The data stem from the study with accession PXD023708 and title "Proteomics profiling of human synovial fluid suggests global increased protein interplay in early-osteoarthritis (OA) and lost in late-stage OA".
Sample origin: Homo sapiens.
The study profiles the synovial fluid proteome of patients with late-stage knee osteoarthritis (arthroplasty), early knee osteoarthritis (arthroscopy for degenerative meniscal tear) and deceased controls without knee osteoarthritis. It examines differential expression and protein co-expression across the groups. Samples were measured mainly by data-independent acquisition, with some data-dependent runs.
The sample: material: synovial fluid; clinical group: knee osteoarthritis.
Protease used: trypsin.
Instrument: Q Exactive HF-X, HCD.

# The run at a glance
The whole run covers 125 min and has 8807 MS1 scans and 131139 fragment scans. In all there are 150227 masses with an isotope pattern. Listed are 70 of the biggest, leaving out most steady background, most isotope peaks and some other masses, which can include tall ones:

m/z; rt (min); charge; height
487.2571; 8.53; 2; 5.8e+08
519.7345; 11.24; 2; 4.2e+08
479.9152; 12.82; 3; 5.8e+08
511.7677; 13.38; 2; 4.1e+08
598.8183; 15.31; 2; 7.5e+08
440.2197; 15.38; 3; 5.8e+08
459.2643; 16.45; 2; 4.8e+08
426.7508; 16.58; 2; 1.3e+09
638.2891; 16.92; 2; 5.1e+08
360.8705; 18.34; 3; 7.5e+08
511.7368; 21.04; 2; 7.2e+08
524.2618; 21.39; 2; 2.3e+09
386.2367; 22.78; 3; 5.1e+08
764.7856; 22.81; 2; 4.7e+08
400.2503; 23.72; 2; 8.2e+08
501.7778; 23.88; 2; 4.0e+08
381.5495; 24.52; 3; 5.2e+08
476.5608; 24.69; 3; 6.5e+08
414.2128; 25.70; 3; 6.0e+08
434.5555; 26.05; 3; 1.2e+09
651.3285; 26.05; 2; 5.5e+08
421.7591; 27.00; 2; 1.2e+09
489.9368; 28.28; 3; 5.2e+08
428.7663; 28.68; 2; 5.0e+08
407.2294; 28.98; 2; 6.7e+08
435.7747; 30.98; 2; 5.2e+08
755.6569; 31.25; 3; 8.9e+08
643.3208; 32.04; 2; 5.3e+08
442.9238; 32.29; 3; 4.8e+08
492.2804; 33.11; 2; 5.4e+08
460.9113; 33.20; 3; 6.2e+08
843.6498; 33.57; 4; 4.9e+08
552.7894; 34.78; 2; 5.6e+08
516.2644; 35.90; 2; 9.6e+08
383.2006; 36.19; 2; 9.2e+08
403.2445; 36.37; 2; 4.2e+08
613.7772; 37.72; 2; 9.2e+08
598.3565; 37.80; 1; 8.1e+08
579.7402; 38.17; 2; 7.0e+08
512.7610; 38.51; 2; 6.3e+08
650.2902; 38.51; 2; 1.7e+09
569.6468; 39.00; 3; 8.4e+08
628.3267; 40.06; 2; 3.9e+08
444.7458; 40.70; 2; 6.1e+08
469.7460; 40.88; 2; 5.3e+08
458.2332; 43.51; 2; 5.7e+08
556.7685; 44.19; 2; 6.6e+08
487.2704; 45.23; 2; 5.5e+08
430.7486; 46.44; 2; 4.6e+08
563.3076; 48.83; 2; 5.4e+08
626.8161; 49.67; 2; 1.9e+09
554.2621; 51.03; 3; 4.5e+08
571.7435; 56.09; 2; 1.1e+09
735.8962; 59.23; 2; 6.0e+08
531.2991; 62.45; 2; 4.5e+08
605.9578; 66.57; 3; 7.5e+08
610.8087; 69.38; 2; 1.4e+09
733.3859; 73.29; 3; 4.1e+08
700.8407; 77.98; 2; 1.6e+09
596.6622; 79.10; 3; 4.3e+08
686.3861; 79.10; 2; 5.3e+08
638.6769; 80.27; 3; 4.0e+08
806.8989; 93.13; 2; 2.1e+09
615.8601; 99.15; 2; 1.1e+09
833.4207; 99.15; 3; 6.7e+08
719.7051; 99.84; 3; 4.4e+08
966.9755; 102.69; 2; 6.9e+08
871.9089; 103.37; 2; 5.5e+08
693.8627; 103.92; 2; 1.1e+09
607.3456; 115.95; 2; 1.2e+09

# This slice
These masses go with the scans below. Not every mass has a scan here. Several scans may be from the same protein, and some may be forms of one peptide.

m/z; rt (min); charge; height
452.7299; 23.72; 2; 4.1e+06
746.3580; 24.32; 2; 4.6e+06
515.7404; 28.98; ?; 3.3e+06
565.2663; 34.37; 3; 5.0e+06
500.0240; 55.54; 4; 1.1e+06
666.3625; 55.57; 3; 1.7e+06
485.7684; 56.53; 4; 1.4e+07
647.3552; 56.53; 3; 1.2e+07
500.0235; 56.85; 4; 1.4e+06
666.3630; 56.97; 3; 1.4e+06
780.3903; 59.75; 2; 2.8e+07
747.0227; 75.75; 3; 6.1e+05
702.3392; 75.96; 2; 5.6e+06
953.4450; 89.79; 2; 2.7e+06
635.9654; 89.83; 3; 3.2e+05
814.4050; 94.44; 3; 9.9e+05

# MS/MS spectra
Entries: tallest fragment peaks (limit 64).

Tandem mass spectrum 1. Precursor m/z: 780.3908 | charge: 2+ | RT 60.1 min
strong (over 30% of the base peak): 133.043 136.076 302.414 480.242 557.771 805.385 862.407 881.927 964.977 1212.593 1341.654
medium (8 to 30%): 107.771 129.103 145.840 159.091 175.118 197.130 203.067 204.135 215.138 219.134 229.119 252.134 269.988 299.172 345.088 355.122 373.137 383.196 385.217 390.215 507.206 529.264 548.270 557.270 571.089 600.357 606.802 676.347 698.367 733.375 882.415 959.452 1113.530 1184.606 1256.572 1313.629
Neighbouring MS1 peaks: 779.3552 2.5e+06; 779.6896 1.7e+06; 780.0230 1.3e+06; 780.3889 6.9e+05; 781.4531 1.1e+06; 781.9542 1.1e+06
Peptide call: RLDYQEGPPGVEIS
Match confidence: very strong
Protein: Inter-alpha-trypsin inhibitor heavy chain H4 (ITIH4, Q14624)
Fragment matches: 136.076 (imm(Y)); 219.134 (y(2)); 229.119 (internal LD); 252.134 (internal GPP); 385.217 (b(3)); 480.242 (internal PPGVE); 548.270 (b(10)-H2O^2); 557.270 (b(10)^2); 557.771 (b(10)^2+i); 606.802 (b(11)^2); 676.347 (b(5)); 698.367 (y(7)); 805.385 (b(6)); 862.407 (b(7)); 959.452 (b(8)); 1113.530 (b(10)); 1184.606 (a(11)); 1212.593 (b(11)); 1341.654 (b(12))

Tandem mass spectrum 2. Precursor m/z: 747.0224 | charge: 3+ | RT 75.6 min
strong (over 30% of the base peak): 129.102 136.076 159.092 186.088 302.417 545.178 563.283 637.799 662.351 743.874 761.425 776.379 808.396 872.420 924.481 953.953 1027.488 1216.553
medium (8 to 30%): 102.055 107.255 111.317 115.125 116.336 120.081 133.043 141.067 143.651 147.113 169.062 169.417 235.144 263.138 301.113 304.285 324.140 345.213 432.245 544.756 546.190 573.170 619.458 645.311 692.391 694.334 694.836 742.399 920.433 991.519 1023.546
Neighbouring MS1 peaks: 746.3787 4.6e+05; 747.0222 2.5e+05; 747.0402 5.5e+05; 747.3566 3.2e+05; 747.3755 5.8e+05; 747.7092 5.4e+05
Peptide call: GQFYQEVLWGSPAASDDGRR
Match confidence: strong
Protein: Inter-alpha-trypsin inhibitor heavy chain H4 (ITIH4, Q14624)
Fragment matches: 102.055 (imm(E)); 120.081 (imm(F)); 136.076 (imm(Y)); 159.092 (imm(W)); 169.062 (b(2)-NH3); 186.088 (b(2)); 544.756 (y(11)^2); 637.799 (y(12)^2); 694.334 (y(13)^2); 694.836 (y(13)^2+i); 743.874 (y(14)^2); 808.396 (y(15)^2); 872.420 (y(16)^2); 953.953 (y(17)^2); 1027.488 (y(18)^2)

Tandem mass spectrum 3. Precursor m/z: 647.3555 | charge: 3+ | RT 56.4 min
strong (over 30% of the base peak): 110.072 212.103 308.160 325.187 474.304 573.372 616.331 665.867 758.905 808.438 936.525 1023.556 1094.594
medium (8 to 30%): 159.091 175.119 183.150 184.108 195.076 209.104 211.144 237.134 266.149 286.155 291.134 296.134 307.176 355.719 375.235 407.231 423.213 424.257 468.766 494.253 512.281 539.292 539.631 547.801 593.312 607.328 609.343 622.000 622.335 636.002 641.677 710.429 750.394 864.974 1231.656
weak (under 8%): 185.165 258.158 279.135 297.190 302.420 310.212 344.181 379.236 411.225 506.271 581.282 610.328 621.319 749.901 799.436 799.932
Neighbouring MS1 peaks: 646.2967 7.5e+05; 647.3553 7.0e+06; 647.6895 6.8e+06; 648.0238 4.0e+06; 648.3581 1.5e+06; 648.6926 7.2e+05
Peptide call: NPLVWVHASPEHVVVTR
Match confidence: very strong
Protein: Inter-alpha-trypsin inhibitor heavy chain H4 (ITIH4, Q14624)
Fragment matches: 110.072 (imm(H)); 159.091 (imm(W)); 175.119 (y(1)); 183.150 (internal PL-CO); 184.108 (a(2)); 195.076 (b(2)-NH3); 209.104 (internal HA); 211.144 (internal PL); 212.103 (b(2)); 237.134 (internal VH); 258.158 (y(2)-H2O); 286.155 (internal VW); 296.134 (internal HAS); 297.190 (a(3)); 307.176 (b(3)-H2O); 308.160 (b(3)-NH3); 310.212 (internal PLV); 325.187 (b(3)); 355.719 (y(6)^2); 375.235 (y(3)); 407.231 (b(4)-NH3); 423.213 (internal WVH); 424.257 (b(4)); 468.766 (y(8)^2); 474.304 (y(4)); 494.253 (b(9)-NH3^2); 512.281 (y(9)^2); 539.292 (y(10)-NH3^2); 547.801 (y(10)^2); 573.372 (y(5)); 593.312 (b(5)-NH3); 607.328 (y(11)-H2O^2); 609.343 (y(16)^3); 616.331 (y(11)^2); 641.677 (precursor-NH3^3); 665.867 (y(12)^2); 710.429 (y(6)); 749.901 (y(13)-H2O^2); 750.394 (y(13)-NH3^2); 758.905 (y(13)^2); 799.436 (y(14)-H2O^2); 799.932 (y(14)-NH3^2); 808.438 (y(14)^2); 864.974 (y(15)^2); 936.525 (y(8)); 1023.556 (y(9)); 1094.594 (y(10)); 1231.656 (y(11))

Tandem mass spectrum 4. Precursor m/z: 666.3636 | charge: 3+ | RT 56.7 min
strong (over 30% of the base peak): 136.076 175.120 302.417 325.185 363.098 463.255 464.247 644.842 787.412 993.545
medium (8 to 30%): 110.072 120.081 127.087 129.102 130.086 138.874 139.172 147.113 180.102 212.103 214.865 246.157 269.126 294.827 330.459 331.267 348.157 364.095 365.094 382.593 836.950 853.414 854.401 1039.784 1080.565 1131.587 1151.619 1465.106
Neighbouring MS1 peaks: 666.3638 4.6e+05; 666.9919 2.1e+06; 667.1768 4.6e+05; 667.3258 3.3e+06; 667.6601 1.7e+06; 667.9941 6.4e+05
Compared with scan 3, this peptide measures about 57.02 Da heavier. The peaks in common include that scan's b(2), b(3) and y(1). Moved by the same mass, divided by the ion's charge: that scan's y(8) to 993.545, y(9) to 1080.565, y(10) to 1151.619, y(11)^2 to 644.842, y(13)^2 to 787.412.
Peptide call: NPLVWVHASPEH(cam)VVVTR
Match confidence: moderate
Competing matches: NPLVWVHASPE(cam)HVVVTR, very weak
Too few site-determining ions to place the modification firmly.
Protein: Inter-alpha-trypsin inhibitor heavy chain H4 (ITIH4, Q14624), if the peptide is right
Fragment matches for the first candidate: 110.072 (imm(H)); 175.120 (y(1)); 212.103 (b(2)); 325.185 (b(3)); 644.842 (y(11)^2); 787.412 (y(13)^2); 836.950 (y(14)^2); 993.545 (y(8)); 1080.565 (y(9)); 1151.619 (y(10))

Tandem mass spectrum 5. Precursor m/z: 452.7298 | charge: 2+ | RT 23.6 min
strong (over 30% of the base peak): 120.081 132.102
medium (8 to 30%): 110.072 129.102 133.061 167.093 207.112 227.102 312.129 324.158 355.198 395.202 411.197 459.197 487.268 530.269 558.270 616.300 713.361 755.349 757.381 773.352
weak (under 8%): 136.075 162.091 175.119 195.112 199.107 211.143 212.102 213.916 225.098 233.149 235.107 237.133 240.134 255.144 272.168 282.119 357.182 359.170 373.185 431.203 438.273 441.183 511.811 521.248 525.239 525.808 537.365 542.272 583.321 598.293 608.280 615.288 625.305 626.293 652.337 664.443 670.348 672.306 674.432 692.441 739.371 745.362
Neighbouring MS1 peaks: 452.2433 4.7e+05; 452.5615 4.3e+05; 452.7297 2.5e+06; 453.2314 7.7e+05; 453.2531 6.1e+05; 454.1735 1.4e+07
Peptide call: FSSHVGGTL
Match confidence: very strong
Protein: Inter-alpha-trypsin inhibitor heavy chain H4 (ITIH4, Q14624)
Fragment matches: 110.072 (imm(H)); 120.081 (imm(F)); 132.102 (y(1)); 207.112 (a(2)); 225.098 (internal SH); 233.149 (y(2)); 235.107 (b(2)); 237.133 (internal HV); 312.129 (internal SSH); 411.197 (internal SSHV); 431.203 (a(4)); 441.183 (b(4)-H2O); 459.197 (b(4)); 530.269 (a(5)); 558.270 (b(5)); 583.321 (y(6)); 615.288 (b(6)); 652.337 (y(7)-H2O); 670.348 (y(7)); 672.306 (b(7)); 739.371 (y(8)-H2O); 745.362 (a(8)); 755.349 (b(8)-H2O); 757.381 (y(8)); 773.352 (b(8))

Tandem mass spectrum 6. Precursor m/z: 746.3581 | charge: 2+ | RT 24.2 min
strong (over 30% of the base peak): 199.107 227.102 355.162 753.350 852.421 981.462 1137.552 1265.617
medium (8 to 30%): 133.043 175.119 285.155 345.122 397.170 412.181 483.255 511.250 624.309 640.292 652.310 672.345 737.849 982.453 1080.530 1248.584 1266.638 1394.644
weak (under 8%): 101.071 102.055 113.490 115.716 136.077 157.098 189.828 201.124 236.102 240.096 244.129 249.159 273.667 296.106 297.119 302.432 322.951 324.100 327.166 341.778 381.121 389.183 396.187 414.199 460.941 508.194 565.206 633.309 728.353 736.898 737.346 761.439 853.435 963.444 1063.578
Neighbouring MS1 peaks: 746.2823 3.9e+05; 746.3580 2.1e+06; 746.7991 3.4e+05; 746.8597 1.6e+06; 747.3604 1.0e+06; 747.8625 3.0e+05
Peptide call: PEQGVEVTGQYER
Match confidence: very strong
Protein: Inter-alpha-trypsin inhibitor heavy chain H4 (ITIH4, Q14624)
Fragment matches: 101.071 (imm(Q)); 102.055 (imm(E)); 136.077 (imm(Y)); 157.098 (internal GV); 175.119 (y(1)); 199.107 (a(2)); 201.124 (internal VT); 227.102 (b(2)); 285.155 (internal QGV); 327.166 (a(3)); 355.162 (b(3)); 412.181 (b(4)); 414.199 (internal EQGV); 483.255 (a(5)); 511.250 (b(5)); 624.309 (y(11)-H2O^2); 633.309 (y(11)^2); 640.292 (b(6)); 652.310 (y(5)); 737.346 (precursor-H2O^2); 737.849 (precursor-NH3^2); 753.350 (y(6)); 852.421 (y(7)); 963.444 (y(8)-H2O); 981.462 (y(8)); 1080.530 (y(9)); 1137.552 (y(10)); 1248.584 (y(11)-NH3); 1265.617 (y(11)); 1394.644 (y(12))

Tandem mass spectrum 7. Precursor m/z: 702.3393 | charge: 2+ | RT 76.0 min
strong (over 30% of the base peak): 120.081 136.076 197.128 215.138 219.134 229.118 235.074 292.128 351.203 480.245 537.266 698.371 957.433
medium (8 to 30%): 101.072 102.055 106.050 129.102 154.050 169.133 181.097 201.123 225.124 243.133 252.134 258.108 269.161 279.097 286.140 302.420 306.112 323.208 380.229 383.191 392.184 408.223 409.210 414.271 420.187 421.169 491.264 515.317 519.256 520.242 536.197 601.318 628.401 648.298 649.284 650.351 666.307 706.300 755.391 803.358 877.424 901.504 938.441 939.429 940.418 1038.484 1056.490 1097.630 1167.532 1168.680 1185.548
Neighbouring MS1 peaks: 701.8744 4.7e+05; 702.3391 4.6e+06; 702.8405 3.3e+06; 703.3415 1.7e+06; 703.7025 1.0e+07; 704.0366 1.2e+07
Against scan 1, this peptide measures about 156.10 Da lighter. Recurring here: that scan's y(2) and y(7). Moved by the same mass: scan 1's b(3) to 229.118 (b(2) here), b(5) to 520.242 (b(4) here), b(6) to 649.284 (b(5) here), b(7) to 706.300 (b(6) here), b(8) to 803.358 (b(7) here).
Peptide call: LDYQEGPPGVEIS
Match confidence: very strong
Protein: Inter-alpha-trypsin inhibitor heavy chain H4 (ITIH4, Q14624)
Fragment matches: 101.072 (imm(Q)); 102.055 (imm(E)); 106.050 (y(1)); 136.076 (imm(Y)); 201.123 (a(2)); 219.134 (y(2)); 229.118 (b(2)); 252.134 (internal GPP); 286.140 (internal GVE); 351.203 (internal PPGV); 383.191 (internal PGVE); 392.184 (b(3)); 421.169 (internal YQE); 480.245 (internal PPGVE); 520.242 (b(4)); 536.197 (internal DYQE); 601.318 (y(6)); 649.284 (b(5)); 698.371 (y(7)); 706.300 (b(6)); 755.391 (y(8)); 803.358 (b(7)); 939.429 (b(9)-H2O); 940.418 (b(9)-NH3); 957.433 (b(9)); 1038.484 (b(10)-H2O); 1056.490 (b(10)); 1167.532 (b(11)-H2O); 1185.548 (b(11))

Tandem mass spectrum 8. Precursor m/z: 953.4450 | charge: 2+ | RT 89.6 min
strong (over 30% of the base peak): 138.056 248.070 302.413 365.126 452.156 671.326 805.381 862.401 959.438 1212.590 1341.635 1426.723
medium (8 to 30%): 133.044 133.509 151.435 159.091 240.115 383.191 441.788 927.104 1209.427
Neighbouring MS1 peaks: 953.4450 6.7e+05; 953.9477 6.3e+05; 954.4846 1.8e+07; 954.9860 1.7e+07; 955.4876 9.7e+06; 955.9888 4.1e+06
Against scan 1, the neutral mass is about 346.11 Da heavier. Shared peaks include scan 1's b(6), b(7), b(11) and b(12).
Peptide call: RLDYQEGPPGVEISC(cam)W
Match confidence: strong
Protein: Inter-alpha-trypsin inhibitor heavy chain H4 (ITIH4, Q14624)
Fragment matches: 133.044 (imm(C(cam))); 159.091 (imm(W)); 248.070 (internal SC(cam)); 365.126 (y(2)); 383.191 (internal PGVE); 452.156 (y(3)); 671.326 (b(12)^2); 805.381 (b(6)); 862.401 (b(7)); 1212.590 (b(11)); 1341.635 (b(12))

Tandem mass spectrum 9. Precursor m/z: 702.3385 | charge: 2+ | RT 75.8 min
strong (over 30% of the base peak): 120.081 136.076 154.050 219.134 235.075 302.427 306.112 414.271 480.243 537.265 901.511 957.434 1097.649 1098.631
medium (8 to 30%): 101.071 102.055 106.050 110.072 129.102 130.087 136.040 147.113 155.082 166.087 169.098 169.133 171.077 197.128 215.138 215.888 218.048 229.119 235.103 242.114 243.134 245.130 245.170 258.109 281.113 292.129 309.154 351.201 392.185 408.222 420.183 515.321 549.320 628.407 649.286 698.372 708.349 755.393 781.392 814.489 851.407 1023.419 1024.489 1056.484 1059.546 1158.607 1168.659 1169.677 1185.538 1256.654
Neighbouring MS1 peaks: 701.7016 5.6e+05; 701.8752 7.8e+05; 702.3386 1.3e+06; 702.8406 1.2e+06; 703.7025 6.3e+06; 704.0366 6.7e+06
The same precursor as scan 7 and at about the same time. Shared peaks include scan 7's b(3), b(5), b(9), b(11), y(1), y(2), y(7) and y(8).
Peptide call: LDYQEGPPGVEIS
Match confidence: very strong
Protein: Inter-alpha-trypsin inhibitor heavy chain H4 (ITIH4, Q14624)
Fragment matches: 101.071 (imm(Q)); 102.055 (imm(E)); 106.050 (y(1)); 136.076 (imm(Y)); 219.134 (y(2)); 229.119 (b(2)); 392.185 (b(3)); 649.286 (b(5)); 698.372 (y(7)); 755.393 (y(8)); 957.434 (b(9)); 1185.538 (b(11))

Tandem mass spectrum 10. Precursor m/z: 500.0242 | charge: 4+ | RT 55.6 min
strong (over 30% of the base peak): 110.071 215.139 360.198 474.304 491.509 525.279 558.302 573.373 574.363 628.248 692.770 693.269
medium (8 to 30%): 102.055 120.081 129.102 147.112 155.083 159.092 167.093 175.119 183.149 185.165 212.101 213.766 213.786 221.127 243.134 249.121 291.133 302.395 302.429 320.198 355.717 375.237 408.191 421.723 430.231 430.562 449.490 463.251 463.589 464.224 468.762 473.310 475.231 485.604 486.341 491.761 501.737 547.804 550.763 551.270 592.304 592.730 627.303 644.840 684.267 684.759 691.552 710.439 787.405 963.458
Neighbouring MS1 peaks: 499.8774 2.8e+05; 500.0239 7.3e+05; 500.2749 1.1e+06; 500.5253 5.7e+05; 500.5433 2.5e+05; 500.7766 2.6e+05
Against scan 3, this peptide measures about 57.02 Da heavier. The peaks in common include that scan's y(1), y(3), y(4), y(5), y(6), y(6)^2, y(8)^2 and y(10)^2. Shifted by that mass, divided by the ion's charge: scan 3's y(11)^2 to 644.840, y(13)^2 to 787.405.
Peptide call: NPLVWVH(cam)ASPEHVVVTR
Match confidence: strong
Protein: Inter-alpha-trypsin inhibitor heavy chain H4 (ITIH4, Q14624)
Fragment matches: 102.055 (imm(E)); 110.071 (imm(H)); 159.092 (imm(W)); 175.119 (y(1)); 212.101 (b(2)); 355.717 (y(6)^2); 375.237 (y(3)); 430.231 (y(11)^3); 430.562 (y(11)^3+i); 463.251 (y(12)^3); 463.589 (y(12)^3+i); 468.762 (y(8)^2); 474.304 (y(4)); 525.279 (y(13)^3); 547.804 (y(10)^2); 551.270 (internal WVH(cam)A); 558.302 (y(14)^3); 573.373 (y(5)); 644.840 (y(11)^2); 710.439 (y(6)); 787.405 (y(13)^2)

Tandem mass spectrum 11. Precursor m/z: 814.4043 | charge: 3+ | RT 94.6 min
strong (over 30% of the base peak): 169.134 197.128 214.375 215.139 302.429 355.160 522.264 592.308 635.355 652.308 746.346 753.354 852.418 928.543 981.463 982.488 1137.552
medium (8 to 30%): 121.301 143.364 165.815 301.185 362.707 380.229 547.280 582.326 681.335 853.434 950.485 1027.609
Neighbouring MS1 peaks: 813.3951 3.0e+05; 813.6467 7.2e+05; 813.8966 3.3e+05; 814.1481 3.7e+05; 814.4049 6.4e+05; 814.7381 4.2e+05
Peptide call: (+26)-QGPVNLLSDPEQGVEVTGQYER
Match confidence: very weak
Protein: Inter-alpha-trypsin inhibitor heavy chain H4 (ITIH4, Q14624), if the peptide is right
Fragment matches: 355.160 (internal PEQ); 522.264 (b(5)); 635.355 (b(6)); 652.308 (y(5)); 746.346 (y(13)^2); 753.354 (y(6)); 852.418 (y(7)); 950.485 (b(9)); 981.463 (y(8)); 1137.552 (y(10))

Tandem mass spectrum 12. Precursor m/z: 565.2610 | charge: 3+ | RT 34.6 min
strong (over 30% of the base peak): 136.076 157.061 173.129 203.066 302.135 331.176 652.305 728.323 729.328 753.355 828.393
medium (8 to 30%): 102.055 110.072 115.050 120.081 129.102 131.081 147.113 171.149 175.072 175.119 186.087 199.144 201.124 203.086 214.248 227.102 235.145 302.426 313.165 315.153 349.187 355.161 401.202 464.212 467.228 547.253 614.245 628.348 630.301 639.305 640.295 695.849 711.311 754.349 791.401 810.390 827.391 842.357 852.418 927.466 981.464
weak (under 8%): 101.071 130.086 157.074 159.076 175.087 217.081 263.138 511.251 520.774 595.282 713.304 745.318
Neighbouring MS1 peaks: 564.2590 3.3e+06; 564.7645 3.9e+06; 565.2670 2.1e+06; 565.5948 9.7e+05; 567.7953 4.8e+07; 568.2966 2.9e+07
Against scan 6, the neutral mass is about 202.06 Da heavier. Recurring here: scan 6's y(1), y(5), y(6), y(7) and y(8). Moved by the same mass: that scan's b(4) to 614.245 (b(6) here), b(5) to 713.304 (b(7) here), b(6) to 842.357 (b(8) here).
Peptide call: SDPEQGVEVTGQYER
Match confidence: very strong
Protein: Inter-alpha-trypsin inhibitor heavy chain H4 (ITIH4, Q14624)
Fragment matches: 101.071 (imm(Q)); 102.055 (imm(E)); 136.076 (imm(Y)); 175.072 (a(2)); 175.119 (y(1)); 203.066 (b(2)); 355.161 (internal PEQ); 467.228 (y(3)); 511.251 (internal PEQGV); 595.282 (y(4)); 614.245 (b(6)); 640.295 (internal PEQGVE); 652.305 (y(5)); 713.304 (b(7)); 753.355 (y(6)); 842.357 (b(8)); 852.418 (y(7)); 981.464 (y(8))

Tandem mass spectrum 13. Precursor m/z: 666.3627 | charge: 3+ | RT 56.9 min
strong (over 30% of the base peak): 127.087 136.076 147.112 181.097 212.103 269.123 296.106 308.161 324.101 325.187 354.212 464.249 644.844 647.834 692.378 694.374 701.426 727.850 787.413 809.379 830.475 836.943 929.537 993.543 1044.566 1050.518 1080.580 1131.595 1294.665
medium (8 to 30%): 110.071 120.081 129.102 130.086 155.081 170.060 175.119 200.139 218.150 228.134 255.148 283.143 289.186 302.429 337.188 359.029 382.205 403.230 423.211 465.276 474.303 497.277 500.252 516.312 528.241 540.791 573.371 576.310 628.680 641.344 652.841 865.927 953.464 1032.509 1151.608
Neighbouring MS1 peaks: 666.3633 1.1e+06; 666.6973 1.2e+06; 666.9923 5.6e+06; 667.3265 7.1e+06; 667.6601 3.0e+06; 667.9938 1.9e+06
Same neutral mass as scan 10, in a different charge state. A modification may sit on another residue here, which would move the fragments between the two sites. The peaks in common include that scan's b(2), y(1), y(4), y(5), y(11)^2 and y(13)^2.
Peptide call: NPLVWVHASPEH(cam)VVVTR
Match confidence: moderate
Competing matches: NPLVWVHASPE(cam)HVVVTR, very weak
Too few site-determining ions to place the modification firmly.
Protein: Inter-alpha-trypsin inhibitor heavy chain H4 (ITIH4, Q14624), if the peptide is right
Fragment matches for the first candidate: 110.071 (imm(H)); 175.119 (y(1)); 212.103 (b(2)); 308.161 (b(3)-NH3); 325.187 (b(3)); 423.211 (internal WVH); 474.303 (y(4)); 497.277 (y(8)^2); 540.791 (y(9)^2); 573.371 (y(5)); 576.310 (y(10)^2); 644.844 (y(11)^2); 692.378 (b(6)-NH3); 694.374 (y(12)^2); 787.413 (y(13)^2); 836.943 (y(14)^2); 993.543 (y(8)); 1080.580 (y(9)); 1151.608 (y(10))

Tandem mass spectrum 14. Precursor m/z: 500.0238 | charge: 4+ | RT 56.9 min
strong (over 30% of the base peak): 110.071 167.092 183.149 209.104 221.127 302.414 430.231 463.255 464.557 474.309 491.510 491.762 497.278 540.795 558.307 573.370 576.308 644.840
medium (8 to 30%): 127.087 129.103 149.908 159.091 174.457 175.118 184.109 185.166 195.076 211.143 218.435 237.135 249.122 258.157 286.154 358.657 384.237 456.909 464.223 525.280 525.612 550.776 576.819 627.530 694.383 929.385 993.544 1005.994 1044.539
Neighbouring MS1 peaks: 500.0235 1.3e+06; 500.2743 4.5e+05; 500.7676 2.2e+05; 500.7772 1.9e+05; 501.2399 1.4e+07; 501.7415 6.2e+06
The same precursor as scan 10. A modification may sit on another residue here, which would move the fragments between the two sites. Recurring here: that scan's y(1), y(4), y(5), y(11)^2, y(11)^3, y(12)^3, y(13)^3 and y(14)^3.
Peptide call: NPLVWVHASPEH(cam)VVVTR
Match confidence: moderate
Protein: Inter-alpha-trypsin inhibitor heavy chain H4 (ITIH4, Q14624), if the peptide is right
Fragment matches: 110.071 (imm(H)); 159.091 (imm(W)); 175.118 (y(1)); 183.149 (internal PL-CO); 184.109 (a(2)); 195.076 (b(2)-NH3); 209.104 (internal HA); 211.143 (internal PL); 237.135 (internal VH); 258.157 (y(2)-H2O); 286.154 (internal VW); 384.237 (y(6)^2); 430.231 (y(11)^3); 463.255 (y(12)^3); 474.309 (y(4)); 497.278 (y(8)^2); 525.280 (y(13)^3); 525.612 (y(13)^3+i); 540.795 (y(9)^2); 558.307 (y(14)^3); 573.370 (y(5)); 576.308 (y(10)^2); 644.840 (y(11)^2); 694.383 (y(12)^2); 993.544 (y(8))

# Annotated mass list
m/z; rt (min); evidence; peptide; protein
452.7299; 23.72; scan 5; FSSHVGGTL; ITIH4
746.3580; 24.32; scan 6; PEQGVEVTGQYER; ITIH4
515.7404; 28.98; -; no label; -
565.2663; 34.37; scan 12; SDPEQGVEVTGQYER; ITIH4
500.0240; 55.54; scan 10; NPLVWVH(cam)ASPEHVVVTR; ITIH4
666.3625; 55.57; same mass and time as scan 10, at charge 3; NPLVWVH(cam)ASPEHVVVTR; ITIH4
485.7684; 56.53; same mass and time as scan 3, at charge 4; NPLVWVHASPEHVVVTR; ITIH4
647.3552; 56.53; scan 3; NPLVWVHASPEHVVVTR; ITIH4
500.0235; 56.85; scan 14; NPLVWVHASPEH(cam)VVVTR (uncertain); ITIH4, if the peptide is right
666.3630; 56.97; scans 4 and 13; NPLVWVHASPEH(cam)VVVTR (uncertain); ITIH4, if the peptide is right
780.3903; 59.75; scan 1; RLDYQEGPPGVEIS; ITIH4
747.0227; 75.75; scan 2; GQFYQEVLWGSPAASDDGRR; ITIH4
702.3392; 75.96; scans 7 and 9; LDYQEGPPGVEIS; ITIH4
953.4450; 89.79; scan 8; RLDYQEGPPGVEISC(cam)W; ITIH4
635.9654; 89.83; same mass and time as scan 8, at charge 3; RLDYQEGPPGVEISC(cam)W; ITIH4
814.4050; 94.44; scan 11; (+26)-QGPVNLLSDPEQGVEVTGQYER (only a guess); ITIH4, if the peptide is right

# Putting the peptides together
- Scans 1, 2, 3, 5, 6, 7, 8, 9, 10 and 12: 8 peptides of Inter-alpha-trypsin inhibitor heavy chain H4 (ITIH4, Q14624). These scans cover residues 761-775, 789-805, 867-895 and 911-926 of its 930 residues. Scans 4, 11, 13 and 14 may belong here too.